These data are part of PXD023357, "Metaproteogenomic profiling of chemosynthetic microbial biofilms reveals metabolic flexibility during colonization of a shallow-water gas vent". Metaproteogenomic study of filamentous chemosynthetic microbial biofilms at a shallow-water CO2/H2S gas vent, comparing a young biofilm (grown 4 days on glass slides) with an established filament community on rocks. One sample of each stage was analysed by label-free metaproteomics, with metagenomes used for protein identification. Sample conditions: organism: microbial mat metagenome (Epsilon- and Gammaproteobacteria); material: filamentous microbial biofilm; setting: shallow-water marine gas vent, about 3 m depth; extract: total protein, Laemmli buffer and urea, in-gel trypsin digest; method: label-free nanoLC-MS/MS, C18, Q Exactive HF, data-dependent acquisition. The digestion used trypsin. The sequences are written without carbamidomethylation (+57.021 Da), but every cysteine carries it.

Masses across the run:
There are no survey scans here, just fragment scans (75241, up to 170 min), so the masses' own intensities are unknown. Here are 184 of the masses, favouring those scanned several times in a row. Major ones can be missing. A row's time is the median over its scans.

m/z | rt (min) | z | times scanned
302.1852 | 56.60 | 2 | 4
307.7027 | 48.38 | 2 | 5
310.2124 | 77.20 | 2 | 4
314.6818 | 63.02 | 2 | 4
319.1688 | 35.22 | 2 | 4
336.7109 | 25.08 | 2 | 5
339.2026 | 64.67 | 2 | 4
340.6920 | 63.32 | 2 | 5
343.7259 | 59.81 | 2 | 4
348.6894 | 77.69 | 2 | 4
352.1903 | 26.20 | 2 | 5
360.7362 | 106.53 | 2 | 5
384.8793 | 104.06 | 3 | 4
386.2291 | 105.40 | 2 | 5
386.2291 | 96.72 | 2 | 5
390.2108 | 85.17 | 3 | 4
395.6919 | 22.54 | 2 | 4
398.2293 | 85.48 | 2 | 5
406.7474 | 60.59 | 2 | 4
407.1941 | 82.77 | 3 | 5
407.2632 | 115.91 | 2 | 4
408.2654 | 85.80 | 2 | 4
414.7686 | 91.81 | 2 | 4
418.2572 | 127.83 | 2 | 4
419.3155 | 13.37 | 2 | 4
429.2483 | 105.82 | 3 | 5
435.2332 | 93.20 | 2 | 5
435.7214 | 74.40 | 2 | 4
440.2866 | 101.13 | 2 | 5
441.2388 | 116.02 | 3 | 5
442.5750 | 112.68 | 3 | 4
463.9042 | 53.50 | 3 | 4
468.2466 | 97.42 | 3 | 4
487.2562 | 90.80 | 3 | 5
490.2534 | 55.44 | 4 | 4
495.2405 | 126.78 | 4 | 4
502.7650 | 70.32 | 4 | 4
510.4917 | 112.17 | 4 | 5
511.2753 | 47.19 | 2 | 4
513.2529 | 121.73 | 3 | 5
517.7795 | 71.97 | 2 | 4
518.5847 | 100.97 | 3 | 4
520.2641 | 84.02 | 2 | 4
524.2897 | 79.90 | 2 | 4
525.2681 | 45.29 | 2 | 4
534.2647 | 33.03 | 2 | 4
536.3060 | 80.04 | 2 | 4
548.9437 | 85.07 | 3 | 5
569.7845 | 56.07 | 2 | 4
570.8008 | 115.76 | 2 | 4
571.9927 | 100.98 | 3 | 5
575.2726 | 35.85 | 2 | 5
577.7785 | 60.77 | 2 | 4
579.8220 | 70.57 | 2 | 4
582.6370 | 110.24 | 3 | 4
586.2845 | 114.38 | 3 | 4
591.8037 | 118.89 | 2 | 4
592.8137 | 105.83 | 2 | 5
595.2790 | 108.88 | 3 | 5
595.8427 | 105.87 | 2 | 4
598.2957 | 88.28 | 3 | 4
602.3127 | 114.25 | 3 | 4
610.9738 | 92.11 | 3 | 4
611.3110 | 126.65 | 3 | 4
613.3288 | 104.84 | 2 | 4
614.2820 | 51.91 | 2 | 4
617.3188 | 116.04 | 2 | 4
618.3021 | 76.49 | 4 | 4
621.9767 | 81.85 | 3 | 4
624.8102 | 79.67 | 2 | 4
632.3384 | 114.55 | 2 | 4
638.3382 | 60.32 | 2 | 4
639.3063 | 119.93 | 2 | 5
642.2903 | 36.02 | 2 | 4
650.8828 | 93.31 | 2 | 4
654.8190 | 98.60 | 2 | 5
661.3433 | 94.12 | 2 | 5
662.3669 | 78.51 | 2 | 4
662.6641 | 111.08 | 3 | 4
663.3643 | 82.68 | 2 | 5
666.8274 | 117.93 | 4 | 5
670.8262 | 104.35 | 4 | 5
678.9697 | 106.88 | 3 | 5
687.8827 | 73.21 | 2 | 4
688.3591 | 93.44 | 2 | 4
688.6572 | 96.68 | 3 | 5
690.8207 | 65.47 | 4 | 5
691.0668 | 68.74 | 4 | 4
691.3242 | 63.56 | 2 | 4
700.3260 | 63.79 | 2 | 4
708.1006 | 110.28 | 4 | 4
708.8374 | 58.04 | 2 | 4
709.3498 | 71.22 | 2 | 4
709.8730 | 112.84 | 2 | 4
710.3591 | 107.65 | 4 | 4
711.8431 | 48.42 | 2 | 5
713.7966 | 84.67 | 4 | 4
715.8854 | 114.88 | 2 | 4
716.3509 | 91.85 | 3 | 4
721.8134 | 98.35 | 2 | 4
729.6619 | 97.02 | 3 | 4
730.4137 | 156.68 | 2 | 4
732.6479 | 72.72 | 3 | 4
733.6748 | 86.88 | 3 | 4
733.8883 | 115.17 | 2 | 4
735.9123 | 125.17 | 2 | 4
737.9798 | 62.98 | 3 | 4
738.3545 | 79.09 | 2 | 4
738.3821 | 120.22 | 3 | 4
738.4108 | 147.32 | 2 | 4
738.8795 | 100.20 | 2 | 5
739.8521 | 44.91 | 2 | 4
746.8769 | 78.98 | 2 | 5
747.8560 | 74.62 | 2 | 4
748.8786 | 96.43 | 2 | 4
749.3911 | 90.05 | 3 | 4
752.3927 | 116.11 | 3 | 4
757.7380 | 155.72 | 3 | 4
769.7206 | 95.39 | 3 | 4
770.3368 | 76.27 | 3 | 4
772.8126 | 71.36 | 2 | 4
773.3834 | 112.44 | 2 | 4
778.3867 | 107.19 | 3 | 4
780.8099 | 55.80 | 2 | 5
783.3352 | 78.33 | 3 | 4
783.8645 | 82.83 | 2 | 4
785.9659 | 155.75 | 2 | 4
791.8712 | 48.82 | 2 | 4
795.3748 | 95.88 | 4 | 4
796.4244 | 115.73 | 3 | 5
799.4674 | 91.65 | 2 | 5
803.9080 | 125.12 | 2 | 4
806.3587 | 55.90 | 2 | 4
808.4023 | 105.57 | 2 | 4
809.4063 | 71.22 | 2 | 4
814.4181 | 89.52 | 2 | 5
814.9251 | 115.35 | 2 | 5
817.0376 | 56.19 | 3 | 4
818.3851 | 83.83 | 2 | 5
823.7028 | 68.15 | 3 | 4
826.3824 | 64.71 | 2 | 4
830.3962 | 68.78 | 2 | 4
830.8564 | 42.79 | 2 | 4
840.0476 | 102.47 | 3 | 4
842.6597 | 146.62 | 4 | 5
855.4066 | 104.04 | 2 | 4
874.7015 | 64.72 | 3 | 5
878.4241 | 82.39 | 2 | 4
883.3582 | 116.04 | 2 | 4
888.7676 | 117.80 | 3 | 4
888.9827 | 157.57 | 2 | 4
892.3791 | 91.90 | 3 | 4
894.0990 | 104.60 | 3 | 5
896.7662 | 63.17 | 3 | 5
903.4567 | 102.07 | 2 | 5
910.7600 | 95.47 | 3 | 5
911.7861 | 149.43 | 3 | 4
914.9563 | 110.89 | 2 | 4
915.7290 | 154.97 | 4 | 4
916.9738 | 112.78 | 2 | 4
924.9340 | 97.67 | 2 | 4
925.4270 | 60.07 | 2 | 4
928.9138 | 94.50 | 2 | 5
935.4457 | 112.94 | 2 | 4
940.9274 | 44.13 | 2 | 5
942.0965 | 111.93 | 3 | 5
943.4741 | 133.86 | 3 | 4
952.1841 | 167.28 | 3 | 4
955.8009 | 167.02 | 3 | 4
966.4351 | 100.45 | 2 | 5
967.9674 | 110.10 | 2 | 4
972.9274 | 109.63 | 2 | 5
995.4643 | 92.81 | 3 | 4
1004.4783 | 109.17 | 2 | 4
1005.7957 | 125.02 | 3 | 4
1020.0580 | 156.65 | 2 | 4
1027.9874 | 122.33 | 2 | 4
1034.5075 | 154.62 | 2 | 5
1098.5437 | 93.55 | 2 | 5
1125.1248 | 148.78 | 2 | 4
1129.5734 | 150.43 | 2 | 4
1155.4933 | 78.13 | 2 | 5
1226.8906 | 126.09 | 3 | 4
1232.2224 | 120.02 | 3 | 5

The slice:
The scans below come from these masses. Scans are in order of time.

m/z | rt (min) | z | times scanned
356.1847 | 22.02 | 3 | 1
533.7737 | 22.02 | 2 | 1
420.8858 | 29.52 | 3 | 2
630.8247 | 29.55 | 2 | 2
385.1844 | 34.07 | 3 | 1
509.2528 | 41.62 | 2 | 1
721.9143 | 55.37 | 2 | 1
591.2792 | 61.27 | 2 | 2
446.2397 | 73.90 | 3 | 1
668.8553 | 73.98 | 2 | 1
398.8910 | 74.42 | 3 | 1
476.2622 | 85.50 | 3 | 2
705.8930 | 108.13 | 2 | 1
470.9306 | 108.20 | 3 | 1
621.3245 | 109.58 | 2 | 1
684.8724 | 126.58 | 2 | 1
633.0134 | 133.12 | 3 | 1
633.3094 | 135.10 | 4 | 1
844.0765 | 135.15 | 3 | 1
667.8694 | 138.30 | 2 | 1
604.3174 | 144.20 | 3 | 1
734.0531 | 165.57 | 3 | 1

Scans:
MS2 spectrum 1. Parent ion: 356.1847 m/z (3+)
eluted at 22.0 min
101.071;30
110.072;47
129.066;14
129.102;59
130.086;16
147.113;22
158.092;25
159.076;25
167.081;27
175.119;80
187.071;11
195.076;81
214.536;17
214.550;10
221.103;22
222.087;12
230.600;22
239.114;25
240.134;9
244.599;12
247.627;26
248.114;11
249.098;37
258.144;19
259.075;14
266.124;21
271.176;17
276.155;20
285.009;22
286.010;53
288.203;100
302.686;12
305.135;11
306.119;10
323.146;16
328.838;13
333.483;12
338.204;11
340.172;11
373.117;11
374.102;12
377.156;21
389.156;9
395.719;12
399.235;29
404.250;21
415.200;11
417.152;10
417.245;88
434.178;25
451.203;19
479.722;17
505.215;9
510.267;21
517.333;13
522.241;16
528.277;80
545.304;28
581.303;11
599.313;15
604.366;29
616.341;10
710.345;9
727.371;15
Fragment assignments: 175.12 = y1, 288.20 = y2, 417.25 = y3, 545.30 = y4, 616.34 = y5, 323.15 = b3, 451.20 = b4, 522.24 = b5, 271.18 = y2-NH3, 399.24 = y3-H2O, 528.28 = y4-NH3, 599.31 = y5-NH3, 727.37 = y6-NH3, 305.14 = b3-H2O, 306.12 = b3-NH3, 434.18 = b4-NH3, 505.22 = b5-NH3, 158.09 = a2, 266.12 = int(QH), 101.07 = Imm-Q, 110.07 = Imm-H
Interpretation: GQHQAQELR 99%

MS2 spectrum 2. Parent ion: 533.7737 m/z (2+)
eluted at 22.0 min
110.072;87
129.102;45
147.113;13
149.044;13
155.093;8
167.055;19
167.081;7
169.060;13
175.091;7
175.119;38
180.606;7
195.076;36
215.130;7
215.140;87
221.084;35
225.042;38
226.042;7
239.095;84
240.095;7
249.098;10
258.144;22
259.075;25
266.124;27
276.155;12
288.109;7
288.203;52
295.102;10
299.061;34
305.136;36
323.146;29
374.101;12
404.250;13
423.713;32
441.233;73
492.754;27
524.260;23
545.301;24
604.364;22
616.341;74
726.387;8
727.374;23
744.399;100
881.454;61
The same neutral mass as scan 1, at another charge and at about the same time. The peaks in common include scan 1's b3, y1, y2, y4 and y5.
Fragment assignments: 175.12 = y1, 288.20 = y2, 545.30 = y4, 616.34 = y5, 744.40 = y6, 881.45 = y7, 441.23 = y7^2+, 323.15 = b3, 726.39 = y6-H2O, 727.37 = y6-NH3, 169.06 = b2-NH3, 305.14 = b3-H2O, 266.12 = int(QH), 110.07 = Imm-H
Interpretation: GQHQAQELR 99%

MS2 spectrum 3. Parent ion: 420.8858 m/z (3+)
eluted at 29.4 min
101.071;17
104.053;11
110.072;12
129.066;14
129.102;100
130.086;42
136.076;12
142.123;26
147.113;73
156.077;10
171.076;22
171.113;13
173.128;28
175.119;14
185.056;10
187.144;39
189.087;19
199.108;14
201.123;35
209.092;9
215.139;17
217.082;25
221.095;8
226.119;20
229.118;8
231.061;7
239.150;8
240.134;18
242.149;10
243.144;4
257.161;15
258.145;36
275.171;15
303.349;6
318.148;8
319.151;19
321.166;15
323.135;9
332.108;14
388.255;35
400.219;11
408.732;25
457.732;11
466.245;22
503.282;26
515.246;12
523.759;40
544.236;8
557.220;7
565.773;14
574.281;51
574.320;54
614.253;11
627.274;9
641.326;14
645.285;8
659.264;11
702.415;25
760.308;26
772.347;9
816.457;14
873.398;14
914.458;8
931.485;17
Fragment assignments: 147.11 = y1, 275.17 = y2, 388.26 = y3, 503.28 = y4, 574.32 = y5, 702.42 = y6, 816.46 = y7, 408.73 = y7^2+, 931.49 = y8, 466.25 = y8^2+, 523.76 = y9^2+, 574.28 = y10^2+, 215.14 = b2, 873.40 = b8, 129.10 = y1-H2O, 130.09 = y1-NH3, 257.16 = y2-H2O, 258.15 = y2-NH3, 400.22 = y7-NH3^2+, 914.46 = y8-NH3, 457.73 = y8-NH3^2+, 515.25 = y9-NH3^2+, 565.77 = y10-NH3^2+, 187.14 = a2, 189.09 = int(TD-CO), 201.12 = int(DL-CO), 217.08 = int(TD), 229.12 = int(DL), 231.06 = int(DD), 242.15 = int(LQ), 243.14 = int(NK), 332.11 = int(TDD), 101.07 = Imm-Q
Interpretation: ITDDNKADLQK 99%

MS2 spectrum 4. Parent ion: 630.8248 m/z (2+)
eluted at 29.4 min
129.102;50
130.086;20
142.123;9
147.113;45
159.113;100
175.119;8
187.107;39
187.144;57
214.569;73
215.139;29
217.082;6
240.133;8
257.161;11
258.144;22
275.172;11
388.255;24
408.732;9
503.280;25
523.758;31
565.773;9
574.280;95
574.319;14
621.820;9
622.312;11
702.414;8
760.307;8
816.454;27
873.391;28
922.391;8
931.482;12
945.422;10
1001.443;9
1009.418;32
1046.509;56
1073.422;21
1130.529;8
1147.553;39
Same neutral mass as scan 3, at another charge and at about the same time. Shared peaks include scan 3's y4, y5, y6, y7, y7^2+, y8, y9^2+ and y10^2+.
Fragment assignments: 147.11 = y1, 275.17 = y2, 388.26 = y3, 503.28 = y4, 574.32 = y5, 702.41 = y6, 816.45 = y7, 408.73 = y7^2+, 931.48 = y8, 1046.51 = y9, 523.76 = y9^2+, 1147.55 = y10, 574.28 = y10^2+, 215.14 = b2, 873.39 = b8, 129.10 = y1-H2O, 130.09 = y1-NH3, 257.16 = y2-H2O, 258.14 = y2-NH3, 1130.53 = y10-NH3, 565.77 = y10-NH3^2+, 187.14 = a2, 621.82 = precursor-H2O^2+, 622.31 = precursor-NH3^2+, 217.08 = int(TD)
Interpretation: ITDDNKADLQK 99%

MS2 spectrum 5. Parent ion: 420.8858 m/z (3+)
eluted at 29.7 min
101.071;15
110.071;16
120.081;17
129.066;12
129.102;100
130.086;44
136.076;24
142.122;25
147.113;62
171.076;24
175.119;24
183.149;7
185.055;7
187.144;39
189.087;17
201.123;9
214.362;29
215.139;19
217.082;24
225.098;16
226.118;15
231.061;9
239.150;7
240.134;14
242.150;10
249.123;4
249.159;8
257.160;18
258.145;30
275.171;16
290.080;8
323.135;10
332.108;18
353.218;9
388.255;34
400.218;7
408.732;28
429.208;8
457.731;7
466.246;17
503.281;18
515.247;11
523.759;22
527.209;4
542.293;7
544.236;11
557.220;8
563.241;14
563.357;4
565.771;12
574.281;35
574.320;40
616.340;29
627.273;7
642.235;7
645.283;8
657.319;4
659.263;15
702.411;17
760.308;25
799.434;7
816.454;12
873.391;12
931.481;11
The same precursor as scan 3 and at about the same time. Recurring here: scan 3's y5, y6, y7, y7^2+, y8, y8^2+, y9^2+ and y10^2+.
Fragment assignments: 147.11 = y1, 275.17 = y2, 388.26 = y3, 503.28 = y4, 574.32 = y5, 702.41 = y6, 816.45 = y7, 408.73 = y7^2+, 931.48 = y8, 466.25 = y8^2+, 523.76 = y9^2+, 574.28 = y10^2+, 215.14 = b2, 873.39 = b8, 129.10 = y1-H2O, 130.09 = y1-NH3, 257.16 = y2-H2O, 258.15 = y2-NH3, 799.43 = y7-NH3, 400.22 = y7-NH3^2+, 457.73 = y8-NH3^2+, 515.25 = y9-NH3^2+, 565.77 = y10-NH3^2+, 187.14 = a2, 189.09 = int(TD-CO), 217.08 = int(TD), 231.06 = int(DD), 242.15 = int(LQ), 332.11 = int(TDD), 429.21 = int(DNKA), 101.07 = Imm-Q
Interpretation: ITDDNKADLQK 99%

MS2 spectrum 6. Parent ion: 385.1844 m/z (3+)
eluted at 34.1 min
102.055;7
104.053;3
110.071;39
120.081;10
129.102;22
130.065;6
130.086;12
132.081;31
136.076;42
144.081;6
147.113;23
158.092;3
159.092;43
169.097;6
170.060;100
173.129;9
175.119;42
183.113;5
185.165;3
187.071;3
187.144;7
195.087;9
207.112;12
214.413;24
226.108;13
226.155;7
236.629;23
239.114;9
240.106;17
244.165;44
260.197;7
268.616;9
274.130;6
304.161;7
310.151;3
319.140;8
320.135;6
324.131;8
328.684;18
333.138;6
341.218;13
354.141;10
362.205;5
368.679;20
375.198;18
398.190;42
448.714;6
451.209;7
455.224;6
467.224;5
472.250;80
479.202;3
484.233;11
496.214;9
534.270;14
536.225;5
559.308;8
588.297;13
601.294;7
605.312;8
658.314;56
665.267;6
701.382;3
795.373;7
Fragment assignments: 175.12 = y1, 304.16 = y2, 375.20 = y3, 472.25 = y4, 236.63 = y4^2+, 601.29 = y5, 658.31 = y6, 795.37 = y7, 398.19 = y7^2+, 448.71 = y8^2+, 484.23 = y9^2+, 158.09 = y1-NH3, 455.22 = y4-NH3, 310.15 = int(ATH), 324.13 = int(HGE), 102.06 = Imm-E, 110.07 = Imm-H, 159.09 = Imm-W
Interpretation: WATHGEPAER 99%

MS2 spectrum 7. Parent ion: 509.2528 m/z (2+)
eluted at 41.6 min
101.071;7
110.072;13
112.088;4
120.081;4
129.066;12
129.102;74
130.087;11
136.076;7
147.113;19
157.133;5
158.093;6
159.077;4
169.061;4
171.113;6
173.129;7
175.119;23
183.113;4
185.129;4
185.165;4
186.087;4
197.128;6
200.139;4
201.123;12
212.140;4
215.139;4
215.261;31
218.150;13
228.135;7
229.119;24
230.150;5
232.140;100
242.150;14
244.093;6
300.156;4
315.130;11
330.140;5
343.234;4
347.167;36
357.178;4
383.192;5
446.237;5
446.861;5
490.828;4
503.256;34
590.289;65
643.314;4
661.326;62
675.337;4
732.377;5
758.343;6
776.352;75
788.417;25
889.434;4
Fragment assignments: 175.12 = y1, 232.14 = y2, 347.17 = y3, 446.24 = y4, 503.26 = y5, 590.29 = y6, 661.33 = y7, 776.35 = y8, 889.43 = y9, 129.07 = b2, 242.15 = b3, 357.18 = b4, 158.09 = y1-NH3, 330.14 = y3-NH3, 643.31 = y7-H2O, 758.34 = y8-H2O, 101.07 = a2, 157.13 = int(AL-CO), 159.08 = int(AS), 185.13 = int(AL), 201.12 = int(LD-CO), 229.12 = int(LD), 300.16 = int(ALD), 112.09 = Imm-R-NH3
Interpretation: GALDASGVN(+0.98)GR 99%

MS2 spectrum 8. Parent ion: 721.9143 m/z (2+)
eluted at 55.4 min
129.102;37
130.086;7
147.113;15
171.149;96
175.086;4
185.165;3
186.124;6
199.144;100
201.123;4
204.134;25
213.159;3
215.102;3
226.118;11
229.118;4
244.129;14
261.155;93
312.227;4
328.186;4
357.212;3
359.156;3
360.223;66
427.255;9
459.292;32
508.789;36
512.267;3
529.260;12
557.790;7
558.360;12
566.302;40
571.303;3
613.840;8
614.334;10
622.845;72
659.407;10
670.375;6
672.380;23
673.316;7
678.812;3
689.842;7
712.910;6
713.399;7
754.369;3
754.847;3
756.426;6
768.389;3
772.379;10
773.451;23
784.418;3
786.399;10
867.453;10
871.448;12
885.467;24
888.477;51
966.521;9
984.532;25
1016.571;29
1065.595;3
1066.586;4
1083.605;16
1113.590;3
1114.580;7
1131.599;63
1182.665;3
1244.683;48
Fragment assignments: 147.11 = y1, 204.13 = y2, 261.16 = y3, 360.22 = y4, 459.29 = y5, 558.36 = y6, 659.41 = y7, 773.45 = y8, 888.48 = y9, 1016.57 = y10, 508.79 = y10^2+, 1131.60 = y11, 566.30 = y11^2+, 1244.68 = y12, 622.85 = y12^2+, 672.38 = y13^2+, 199.14 = b2, 312.23 = b3, 427.26 = b4, 670.38 = b6, 784.42 = b7, 885.47 = b8, 984.53 = b9, 1083.61 = b10, 1182.67 = b11, 129.10 = y1-H2O, 130.09 = y1-NH3, 186.12 = y2-H2O, 244.13 = y3-NH3, 756.43 = y8-NH3, 871.45 = y9-NH3, 1113.59 = y11-H2O, 1114.58 = y11-NH3, 557.79 = y11-NH3^2+, 613.84 = y12-H2O^2+, 614.33 = y12-NH3^2+, 867.45 = b8-H2O, 966.52 = b9-H2O, 1065.60 = b10-H2O, 1066.59 = b10-NH3, 171.15 = a2, 712.91 = precursor-H2O^2+, 713.40 = precursor-NH3^2+, 185.17 = int(VI-CO), 201.12 = int(TV), 213.16 = int(VI), 229.12 = int(ID), 328.19 = int(VID), 357.21 = int(IDK), 359.16 = int(DKD)
Interpretation: VVIDKDNTVVVGGK 99%

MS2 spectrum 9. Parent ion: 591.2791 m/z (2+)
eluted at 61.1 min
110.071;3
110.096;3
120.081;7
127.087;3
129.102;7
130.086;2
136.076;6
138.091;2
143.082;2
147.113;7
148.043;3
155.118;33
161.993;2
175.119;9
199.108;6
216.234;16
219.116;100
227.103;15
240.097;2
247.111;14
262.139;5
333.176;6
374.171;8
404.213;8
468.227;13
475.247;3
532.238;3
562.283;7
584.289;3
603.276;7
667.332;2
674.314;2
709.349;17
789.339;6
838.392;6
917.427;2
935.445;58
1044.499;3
Fragment assignments: 147.11 = y1, 262.14 = y2, 333.18 = y3, 404.21 = y4, 475.25 = y5, 562.28 = y6, 709.35 = y7, 838.39 = y8, 935.45 = y9, 468.23 = y9^2+, 247.11 = b2, 129.10 = y1-H2O, 130.09 = y1-NH3, 917.43 = y9-H2O, 219.12 = a2, 143.08 = int(AA), 199.11 = int(PE-CO), 227.10 = int(PE), 374.17 = int(PEF), 532.24 = int(PEFSA), 603.28 = int(PEFSAA), 120.08 = Imm-F
Interpretation: M(+15.99)VPEFSAAADK 99%

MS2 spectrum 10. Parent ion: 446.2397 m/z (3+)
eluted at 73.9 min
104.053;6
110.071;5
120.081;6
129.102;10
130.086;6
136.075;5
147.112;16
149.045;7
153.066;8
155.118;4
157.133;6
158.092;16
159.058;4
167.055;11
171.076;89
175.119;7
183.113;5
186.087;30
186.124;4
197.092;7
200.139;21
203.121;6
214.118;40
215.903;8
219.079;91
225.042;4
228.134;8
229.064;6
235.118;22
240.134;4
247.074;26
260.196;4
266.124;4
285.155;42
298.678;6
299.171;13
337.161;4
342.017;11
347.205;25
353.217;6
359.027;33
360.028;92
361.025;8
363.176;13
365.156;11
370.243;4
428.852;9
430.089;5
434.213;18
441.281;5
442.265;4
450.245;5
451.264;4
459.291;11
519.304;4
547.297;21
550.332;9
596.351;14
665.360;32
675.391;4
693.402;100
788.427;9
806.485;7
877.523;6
Fragment assignments: 147.11 = y1, 260.20 = y2, 459.29 = y4, 596.35 = y5, 298.68 = y5^2+, 693.40 = y6, 347.21 = y6^2+, 806.49 = y7, 877.52 = y8, 247.07 = b2, 129.10 = y1-H2O, 130.09 = y1-NH3, 441.28 = y4-H2O, 442.27 = y4-NH3, 229.06 = b2-H2O, 219.08 = a2, 285.16 = int(VNA), 299.17 = int(NAI), 337.16 = int(HQA), 363.18 = int(PHQ), 434.21 = int(PHQA), 450.25 = int(HQAI), 547.30 = int(PHQAI), 104.05 = Imm-M, 110.07 = Imm-H
Interpretation: DMVNAIPHQAIK 99%

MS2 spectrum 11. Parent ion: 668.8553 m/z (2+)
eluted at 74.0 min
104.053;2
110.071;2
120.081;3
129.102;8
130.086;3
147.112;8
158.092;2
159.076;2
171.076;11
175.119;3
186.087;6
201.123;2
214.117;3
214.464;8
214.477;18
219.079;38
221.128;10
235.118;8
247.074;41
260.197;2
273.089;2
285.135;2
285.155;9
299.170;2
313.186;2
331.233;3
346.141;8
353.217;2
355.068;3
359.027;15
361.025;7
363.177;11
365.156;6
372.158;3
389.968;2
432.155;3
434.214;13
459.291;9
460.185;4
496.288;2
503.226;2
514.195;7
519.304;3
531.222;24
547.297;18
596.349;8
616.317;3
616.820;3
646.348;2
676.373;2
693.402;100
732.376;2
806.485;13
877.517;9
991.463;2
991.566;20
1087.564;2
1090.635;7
Same neutral mass as scan 10, in a different charge state and at about the same time. Recurring here: that scan's b2, y1, y2, y4, y5, y6, y7 and y8.
Fragment assignments: 147.11 = y1, 260.20 = y2, 331.23 = y3, 459.29 = y4, 596.35 = y5, 693.40 = y6, 806.49 = y7, 877.52 = y8, 991.57 = y9, 496.29 = y9^2+, 1090.64 = y10, 247.07 = b2, 346.14 = b3, 460.19 = b4, 531.22 = b5, 129.10 = y1-H2O, 130.09 = y1-NH3, 676.37 = y6-NH3, 514.20 = b5-NH3, 219.08 = a2, 503.23 = a5, 158.09 = int(NA-CO), 186.09 = int(NA), 214.12 = int(VN), 235.12 = int(PH), 285.16 = int(VNA), 299.17 = int(NAI), 313.19 = int(QAI), 363.18 = int(PHQ), 434.21 = int(PHQA), 547.30 = int(PHQAI), 104.05 = Imm-M, 110.07 = Imm-H
Interpretation: DMVNAIPHQAIK 99%

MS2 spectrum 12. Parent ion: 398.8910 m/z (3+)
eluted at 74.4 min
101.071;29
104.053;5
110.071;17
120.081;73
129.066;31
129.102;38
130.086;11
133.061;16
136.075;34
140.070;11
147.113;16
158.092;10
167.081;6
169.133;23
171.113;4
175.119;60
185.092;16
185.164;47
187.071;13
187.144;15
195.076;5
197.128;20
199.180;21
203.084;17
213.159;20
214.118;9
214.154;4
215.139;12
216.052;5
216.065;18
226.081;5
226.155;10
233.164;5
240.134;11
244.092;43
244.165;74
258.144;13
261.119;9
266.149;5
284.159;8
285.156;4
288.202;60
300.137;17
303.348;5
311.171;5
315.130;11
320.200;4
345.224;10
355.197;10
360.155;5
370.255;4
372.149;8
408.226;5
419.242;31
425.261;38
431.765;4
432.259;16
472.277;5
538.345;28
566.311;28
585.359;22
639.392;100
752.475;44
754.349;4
Fragment assignments: 175.12 = y1, 288.20 = y2, 425.26 = y3, 538.35 = y4, 639.39 = y5, 320.20 = y5^2+, 752.48 = y6, 129.07 = b2, 315.13 = b4, 158.09 = y1-NH3, 431.77 = y7-H2O^2+, 432.26 = y7-NH3^2+, 101.07 = a2, 244.09 = int(GAD), 372.15 = int(GADQ), 110.07 = Imm-H
Interpretation: AGADQITIHLR 98%

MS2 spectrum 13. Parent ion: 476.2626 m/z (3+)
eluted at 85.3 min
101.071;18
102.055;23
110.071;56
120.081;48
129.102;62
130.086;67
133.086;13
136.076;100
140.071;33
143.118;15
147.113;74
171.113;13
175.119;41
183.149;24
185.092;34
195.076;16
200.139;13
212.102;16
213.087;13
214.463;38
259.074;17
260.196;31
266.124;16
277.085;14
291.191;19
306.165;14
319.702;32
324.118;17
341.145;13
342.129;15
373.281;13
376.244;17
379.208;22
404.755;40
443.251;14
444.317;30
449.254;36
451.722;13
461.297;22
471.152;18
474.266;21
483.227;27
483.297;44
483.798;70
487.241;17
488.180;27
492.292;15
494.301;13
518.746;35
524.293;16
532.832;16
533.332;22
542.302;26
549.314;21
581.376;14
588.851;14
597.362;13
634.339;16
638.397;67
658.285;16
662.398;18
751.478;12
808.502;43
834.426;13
Fragment assignments: 147.11 = y1, 260.20 = y2, 373.28 = y3, 444.32 = y4, 581.38 = y5, 291.19 = y5^2+, 638.40 = y6, 319.70 = y6^2+, 751.48 = y7, 376.24 = y7^2+, 808.50 = y8, 404.76 = y8^2+, 461.30 = y9^2+, 129.10 = y1-H2O, 130.09 = y1-NH3, 212.10 = b2-H2O, 213.09 = b2-NH3, 341.15 = b3-H2O, 342.13 = b3-NH3, 488.18 = b4-H2O, 658.29 = b6-H2O, 483.23 = b9-H2O^2+, 518.75 = b10-H2O^2+, 101.07 = a1, 143.12 = int(LG-CO), 171.11 = int(LG), 259.07 = int(EM(+15.99)-H2O), 266.12 = int(GHA), 277.09 = int(EM(+15.99)), 379.21 = int(LGHA), 102.06 = Imm-E, 110.07 = Imm-H
Interpretation: QTEM(+15.99)LGLGHAILK 99%

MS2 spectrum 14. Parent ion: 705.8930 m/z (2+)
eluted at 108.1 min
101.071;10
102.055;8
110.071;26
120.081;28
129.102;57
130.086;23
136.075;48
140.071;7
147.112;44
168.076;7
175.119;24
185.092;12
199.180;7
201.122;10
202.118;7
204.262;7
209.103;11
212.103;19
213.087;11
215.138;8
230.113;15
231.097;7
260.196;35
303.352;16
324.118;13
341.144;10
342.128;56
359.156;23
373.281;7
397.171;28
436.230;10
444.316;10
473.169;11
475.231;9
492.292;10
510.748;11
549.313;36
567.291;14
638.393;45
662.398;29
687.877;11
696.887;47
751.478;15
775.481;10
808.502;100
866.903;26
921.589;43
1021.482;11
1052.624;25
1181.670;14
Compared with scan 13, this peptide measures about 15.99 Da lighter. Shared peaks include scan 13's y1, y2, y3, y4, y6, y7 and y8.
Fragment assignments: 147.11 = y1, 260.20 = y2, 373.28 = y3, 444.32 = y4, 638.39 = y6, 751.48 = y7, 808.50 = y8, 921.59 = y9, 1052.62 = y10, 1181.67 = y11, 230.11 = b2, 359.16 = b3, 129.10 = y1-H2O, 130.09 = y1-NH3, 212.10 = b2-H2O, 213.09 = b2-NH3, 341.14 = b3-H2O, 342.13 = b3-NH3, 473.17 = b4-NH3, 475.23 = b9-H2O^2+, 1021.48 = b10-NH3, 510.75 = b10-H2O^2+, 567.29 = b11-H2O^2+, 101.07 = a1, 202.12 = a2, 696.89 = precursor-H2O^2+, 209.10 = int(HA), 231.10 = int(TE), 102.06 = Imm-E, 110.07 = Imm-H
Interpretation: QTEMLGLGHAILK 99%

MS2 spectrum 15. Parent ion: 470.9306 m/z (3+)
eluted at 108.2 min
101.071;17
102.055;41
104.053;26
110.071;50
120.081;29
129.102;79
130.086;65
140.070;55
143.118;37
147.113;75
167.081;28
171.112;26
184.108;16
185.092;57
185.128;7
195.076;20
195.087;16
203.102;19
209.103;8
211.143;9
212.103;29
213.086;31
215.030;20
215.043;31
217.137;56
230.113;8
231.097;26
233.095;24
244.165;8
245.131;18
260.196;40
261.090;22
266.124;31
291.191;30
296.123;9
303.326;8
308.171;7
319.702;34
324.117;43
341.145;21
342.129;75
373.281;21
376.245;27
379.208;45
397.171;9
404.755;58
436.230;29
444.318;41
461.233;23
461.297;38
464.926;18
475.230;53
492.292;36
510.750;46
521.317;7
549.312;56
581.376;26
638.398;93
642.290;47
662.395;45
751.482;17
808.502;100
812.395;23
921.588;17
Same neutral mass as scan 14, at another charge and at about the same time. The peaks in common include scan 14's y1, y2, y3, y4, y6, y7, y8 and y9.
Fragment assignments: 147.11 = y1, 260.20 = y2, 373.28 = y3, 444.32 = y4, 581.38 = y5, 291.19 = y5^2+, 638.40 = y6, 319.70 = y6^2+, 751.48 = y7, 376.25 = y7^2+, 808.50 = y8, 404.76 = y8^2+, 921.59 = y9, 461.30 = y9^2+, 230.11 = b2, 129.10 = y1-H2O, 130.09 = y1-NH3, 212.10 = b2-H2O, 213.09 = b2-NH3, 341.15 = b3-H2O, 342.13 = b3-NH3, 642.29 = b6-H2O, 812.40 = b8-H2O, 475.23 = b9-H2O^2+, 510.75 = b10-H2O^2+, 101.07 = a1, 464.93 = precursor-H2O^3+, 143.12 = int(LG-CO), 171.11 = int(LG), 185.13 = int(AI), 195.09 = int(GH), 203.10 = int(TE-CO), 209.10 = int(HA), 217.14 = int(ML-CO), 231.10 = int(TE), 233.10 = int(EM-CO), 245.13 = int(ML), 261.09 = int(EM), 266.12 = int(GHA), 308.17 = int(LGH), 379.21 = int(LGHA), 102.06 = Imm-E, 104.05 = Imm-M, 110.07 = Imm-H
Interpretation: QTEMLGLGHAILK 99%

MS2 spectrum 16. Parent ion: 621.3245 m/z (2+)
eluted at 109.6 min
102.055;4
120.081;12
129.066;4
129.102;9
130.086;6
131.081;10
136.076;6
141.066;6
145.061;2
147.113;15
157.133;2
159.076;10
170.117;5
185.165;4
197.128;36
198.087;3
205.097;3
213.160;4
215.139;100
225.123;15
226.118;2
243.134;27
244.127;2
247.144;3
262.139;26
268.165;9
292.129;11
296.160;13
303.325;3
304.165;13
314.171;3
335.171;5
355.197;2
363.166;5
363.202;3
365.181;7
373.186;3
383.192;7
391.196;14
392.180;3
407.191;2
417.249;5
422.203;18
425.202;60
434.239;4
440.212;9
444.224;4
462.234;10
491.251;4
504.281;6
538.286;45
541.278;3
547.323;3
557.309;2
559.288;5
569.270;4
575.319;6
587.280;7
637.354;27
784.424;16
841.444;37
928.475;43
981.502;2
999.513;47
Fragment assignments: 147.11 = y1, 262.14 = y2, 425.20 = y3, 538.29 = y4, 637.35 = y5, 784.42 = y6, 841.44 = y7, 928.48 = y8, 999.51 = y9, 243.13 = b2, 314.17 = b3, 129.10 = y1-H2O, 130.09 = y1-NH3, 244.13 = y2-H2O, 407.19 = y3-H2O, 981.50 = y9-H2O, 491.25 = y9-H2O^2+, 225.12 = b2-H2O, 296.16 = b3-H2O, 383.19 = b4-H2O, 440.21 = b5-H2O, 587.28 = b6-H2O, 102.06 = a1, 215.14 = a2, 131.08 = int(AS-CO), 141.07 = int(AS-H2O), 145.06 = int(SG), 159.08 = int(AS), 185.17 = int(VI-CO), 205.10 = int(GF), 213.16 = int(VI), 247.14 = int(FV), 292.13 = int(SGF), 304.17 = int(GFV), 363.17 = int(ASGF), 391.20 = int(SGFV), 392.18 = int(IYD), 417.25 = int(GFVI), 120.08 = Imm-F, 136.08 = Imm-Y
Interpretation: ELASGFVIYDK 99%

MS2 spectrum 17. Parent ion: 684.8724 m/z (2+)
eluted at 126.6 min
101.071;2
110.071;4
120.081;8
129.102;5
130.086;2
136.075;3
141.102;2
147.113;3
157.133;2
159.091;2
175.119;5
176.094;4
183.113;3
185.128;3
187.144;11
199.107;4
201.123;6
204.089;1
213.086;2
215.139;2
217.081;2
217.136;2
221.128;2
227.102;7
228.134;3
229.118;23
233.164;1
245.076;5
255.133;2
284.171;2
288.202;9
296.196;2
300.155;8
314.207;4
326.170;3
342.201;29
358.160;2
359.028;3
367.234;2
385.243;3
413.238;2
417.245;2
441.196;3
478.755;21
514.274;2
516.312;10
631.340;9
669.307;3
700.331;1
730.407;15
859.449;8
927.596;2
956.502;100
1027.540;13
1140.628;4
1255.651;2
Fragment assignments: 175.12 = y1, 288.20 = y2, 417.25 = y3, 516.31 = y4, 631.34 = y5, 730.41 = y6, 859.45 = y7, 956.50 = y8, 478.76 = y8^2+, 1027.54 = y9, 514.27 = y9^2+, 1140.63 = y10, 1255.65 = y11, 229.12 = b2, 342.20 = b3, 413.24 = b4, 201.12 = a2, 314.21 = a3, 385.24 = a4, 157.13 = int(LA-CO), 185.13 = int(LA), 199.11 = int(PE-CO), 227.10 = int(PE), 300.16 = int(DLA), 326.17 = int(PEV), 441.20 = int(PEVD), 669.31 = int(PEVDVE)
Interpretation: LDLAPEVDVEIR 99%

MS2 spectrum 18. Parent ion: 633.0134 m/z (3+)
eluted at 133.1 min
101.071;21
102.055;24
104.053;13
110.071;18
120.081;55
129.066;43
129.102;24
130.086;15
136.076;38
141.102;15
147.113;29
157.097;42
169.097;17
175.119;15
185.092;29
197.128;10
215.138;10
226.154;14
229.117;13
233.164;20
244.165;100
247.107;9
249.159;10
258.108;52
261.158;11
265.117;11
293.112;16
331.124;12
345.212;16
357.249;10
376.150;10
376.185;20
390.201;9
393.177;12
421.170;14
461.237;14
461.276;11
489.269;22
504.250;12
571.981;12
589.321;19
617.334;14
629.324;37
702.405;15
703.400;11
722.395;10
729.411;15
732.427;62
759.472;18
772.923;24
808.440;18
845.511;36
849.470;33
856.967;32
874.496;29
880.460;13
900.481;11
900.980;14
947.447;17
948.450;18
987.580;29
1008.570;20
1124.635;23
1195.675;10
Fragment assignments: 175.12 = y1, 759.47 = y7, 874.50 = y8, 987.58 = y9, 1124.64 = y10, 1195.68 = y11, 722.40 = y13^2+, 772.92 = y14^2+, 808.44 = y15^2+, 856.97 = y16^2+, 900.48 = y17^2+, 185.09 = b2, 157.10 = a2, 110.07 = Imm-H, 120.08 = Imm-F, 900.98 = y17^2+ M+1
Interpretation: PSPATTFAHLDATLVLSR 99%

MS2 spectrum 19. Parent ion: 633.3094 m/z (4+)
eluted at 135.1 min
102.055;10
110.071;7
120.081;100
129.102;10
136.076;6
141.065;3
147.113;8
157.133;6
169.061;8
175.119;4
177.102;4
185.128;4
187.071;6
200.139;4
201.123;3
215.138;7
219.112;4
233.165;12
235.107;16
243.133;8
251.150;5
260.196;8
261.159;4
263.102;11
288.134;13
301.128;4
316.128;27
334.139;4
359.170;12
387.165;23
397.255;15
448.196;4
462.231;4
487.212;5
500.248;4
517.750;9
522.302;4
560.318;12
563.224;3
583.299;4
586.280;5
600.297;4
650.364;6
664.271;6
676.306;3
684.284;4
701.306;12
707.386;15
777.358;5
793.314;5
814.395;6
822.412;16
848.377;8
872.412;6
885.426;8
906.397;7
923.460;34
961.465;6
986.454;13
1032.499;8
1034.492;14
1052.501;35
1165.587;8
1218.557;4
Fragment assignments: 147.11 = y1, 260.20 = y2, 397.26 = y3, 560.32 = y4, 707.39 = y5, 822.41 = y6, 923.46 = y7, 462.23 = y7^2+, 1052.50 = y8, 1165.59 = y9, 583.30 = y9^2+, 885.43 = y14^2+, 187.07 = b2, 334.14 = b3, 1218.56 = b11, 129.10 = y1-H2O, 1034.49 = y8-H2O, 517.75 = y8-H2O^2+, 169.06 = b2-H2O, 316.13 = b3-H2O, 387.17 = b4-H2O, 500.25 = b5-H2O, 872.41 = b8-H2O, 986.45 = b9-H2O, 102.06 = a1, 157.13 = int(AL-CO), 185.13 = int(AL), 215.14 = int(IE-CO), 219.11 = int(FA), 233.17 = int(FI-CO), 235.11 = int(DF-CO), 243.13 = int(IE), 251.15 = int(HI), 261.16 = int(FI), 263.10 = int(DF), 301.13 = int(YH), 448.20 = int(FYH), 487.21 = int(DKEN), 563.22 = int(DFYH), 110.07 = Imm-H, 120.08 = Imm-F, 136.08 = Imm-Y
Interpretation: EGFALDKENVDFIETDFYHIK 99%

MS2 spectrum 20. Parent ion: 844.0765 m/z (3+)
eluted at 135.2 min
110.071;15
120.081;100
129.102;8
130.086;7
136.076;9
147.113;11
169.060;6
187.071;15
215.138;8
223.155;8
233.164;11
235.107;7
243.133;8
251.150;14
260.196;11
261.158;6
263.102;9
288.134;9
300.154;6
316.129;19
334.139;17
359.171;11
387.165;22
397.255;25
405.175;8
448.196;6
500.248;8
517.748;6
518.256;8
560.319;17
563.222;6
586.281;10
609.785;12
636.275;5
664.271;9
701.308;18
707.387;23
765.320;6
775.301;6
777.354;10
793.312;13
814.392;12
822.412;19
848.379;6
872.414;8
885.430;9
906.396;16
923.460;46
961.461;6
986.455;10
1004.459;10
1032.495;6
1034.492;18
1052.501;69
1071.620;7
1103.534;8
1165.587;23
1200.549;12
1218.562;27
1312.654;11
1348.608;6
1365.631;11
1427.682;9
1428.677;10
The same neutral mass as scan 19, at another charge and at about the same time. Recurring here: that scan's y2, y3, y4, y5, y6, y7, y8 and y9.
Fragment assignments: 147.11 = y1, 260.20 = y2, 397.26 = y3, 560.32 = y4, 707.39 = y5, 822.41 = y6, 923.46 = y7, 1052.50 = y8, 1165.59 = y9, 1312.65 = y10, 1427.68 = y11, 187.07 = b2, 334.14 = b3, 405.18 = b4, 518.26 = b5, 1004.46 = b9, 1103.53 = b10, 1218.56 = b11, 609.79 = b11^2+, 1365.63 = b12, 129.10 = y1-H2O, 130.09 = y1-NH3, 1034.49 = y8-H2O, 517.75 = y8-H2O^2+, 169.06 = b2-H2O, 316.13 = b3-H2O, 387.17 = b4-H2O, 500.25 = b5-H2O, 872.41 = b8-H2O, 986.46 = b9-H2O, 1200.55 = b11-H2O, 1348.61 = b12-NH3, 215.14 = int(IE-CO), 223.16 = int(HI-CO), 233.16 = int(FI-CO), 235.11 = int(DF-CO), 243.13 = int(IE), 251.15 = int(HI), 261.16 = int(FI), 263.10 = int(DF), 300.15 = int(ALD), 448.20 = int(FYH), 563.22 = int(DFYH), 110.07 = Imm-H, 120.08 = Imm-F, 136.08 = Imm-Y, 1428.68 = y11 M+1
Interpretation: EGFALDKENVDFIETDFYHIK 99%

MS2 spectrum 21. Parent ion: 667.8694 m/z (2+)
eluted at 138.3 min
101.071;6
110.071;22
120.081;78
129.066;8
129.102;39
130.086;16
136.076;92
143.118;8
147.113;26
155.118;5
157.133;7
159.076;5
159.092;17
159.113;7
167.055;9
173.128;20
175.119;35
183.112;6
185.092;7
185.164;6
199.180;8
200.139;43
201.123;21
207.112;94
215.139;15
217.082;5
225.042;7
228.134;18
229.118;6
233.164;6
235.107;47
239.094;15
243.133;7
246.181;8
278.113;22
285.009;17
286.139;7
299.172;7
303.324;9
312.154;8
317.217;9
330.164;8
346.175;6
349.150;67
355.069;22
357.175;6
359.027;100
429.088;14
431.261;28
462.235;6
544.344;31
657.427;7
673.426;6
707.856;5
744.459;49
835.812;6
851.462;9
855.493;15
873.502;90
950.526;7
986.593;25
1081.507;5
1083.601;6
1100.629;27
Fragment assignments: 147.11 = y1, 246.18 = y2, 317.22 = y3, 873.50 = y8, 986.59 = y9, 1100.63 = y10, 235.11 = b2, 349.15 = b3, 462.24 = b4, 129.10 = y1-H2O, 130.09 = y1-NH3, 855.49 = y8-H2O, 1083.60 = y10-NH3, 207.11 = a2, 286.14 = int(DAV), 101.07 = Imm-Q, 136.08 = Imm-Y
Interpretation: AYNIQSIIDAVK 90%

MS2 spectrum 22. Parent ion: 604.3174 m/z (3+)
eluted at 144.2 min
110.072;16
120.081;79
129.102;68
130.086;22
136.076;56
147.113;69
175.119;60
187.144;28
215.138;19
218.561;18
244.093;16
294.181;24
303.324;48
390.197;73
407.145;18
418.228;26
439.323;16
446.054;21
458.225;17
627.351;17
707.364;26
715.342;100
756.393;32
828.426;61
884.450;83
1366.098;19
Fragment assignments: 147.11 = y1, 294.18 = y2, 627.35 = y5, 756.39 = y6, 884.45 = y8, 715.34 = b6, 828.43 = b7, 129.10 = y1-H2O, 130.09 = y1-NH3, 120.08 = Imm-F, 136.08 = Imm-Y
Interpretation: KWDLGDIVGAEGYLFK 90%

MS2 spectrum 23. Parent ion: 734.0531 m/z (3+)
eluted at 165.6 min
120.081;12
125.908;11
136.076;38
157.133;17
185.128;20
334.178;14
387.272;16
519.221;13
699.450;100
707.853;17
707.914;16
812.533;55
Fragment assignments: 387.27 = y3, 699.45 = y7, 812.53 = y8, 185.13 = b2, 157.13 = a2, 334.18 = int(YLG), 120.08 = Imm-F, 136.08 = Imm-Y
Interpretation: ALIYDSWFDNYLGALALVR 60%

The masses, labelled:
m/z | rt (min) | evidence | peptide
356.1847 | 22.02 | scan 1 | GQHQAQELR
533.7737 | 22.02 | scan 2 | GQHQAQELR
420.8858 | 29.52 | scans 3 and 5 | ITDDNKADLQK
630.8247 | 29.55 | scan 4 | ITDDNKADLQK
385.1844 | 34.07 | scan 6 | WATHGEPAER
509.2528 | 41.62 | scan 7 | GALDASGVN(+0.98)GR
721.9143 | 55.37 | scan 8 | VVIDKDNTVVVGGK
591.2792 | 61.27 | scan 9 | M(+15.99)VPEFSAAADK
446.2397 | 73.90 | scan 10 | DMVNAIPHQAIK
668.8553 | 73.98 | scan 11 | DMVNAIPHQAIK
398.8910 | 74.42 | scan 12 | AGADQITIHLR
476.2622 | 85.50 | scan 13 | QTEM(+15.99)LGLGHAILK
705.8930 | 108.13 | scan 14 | QTEMLGLGHAILK
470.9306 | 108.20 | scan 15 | QTEMLGLGHAILK
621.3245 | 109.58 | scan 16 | ELASGFVIYDK
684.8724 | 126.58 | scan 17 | LDLAPEVDVEIR
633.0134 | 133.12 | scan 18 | PSPATTFAHLDATLVLSR
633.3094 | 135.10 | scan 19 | EGFALDKENVDFIETDFYHIK
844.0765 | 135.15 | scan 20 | EGFALDKENVDFIETDFYHIK
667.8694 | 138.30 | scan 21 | AYNIQSIIDAVK
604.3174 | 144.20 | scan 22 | KWDLGDIVGAEGYLFK
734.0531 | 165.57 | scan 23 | ALIYDSWFDNYLGALALVR (uncertain)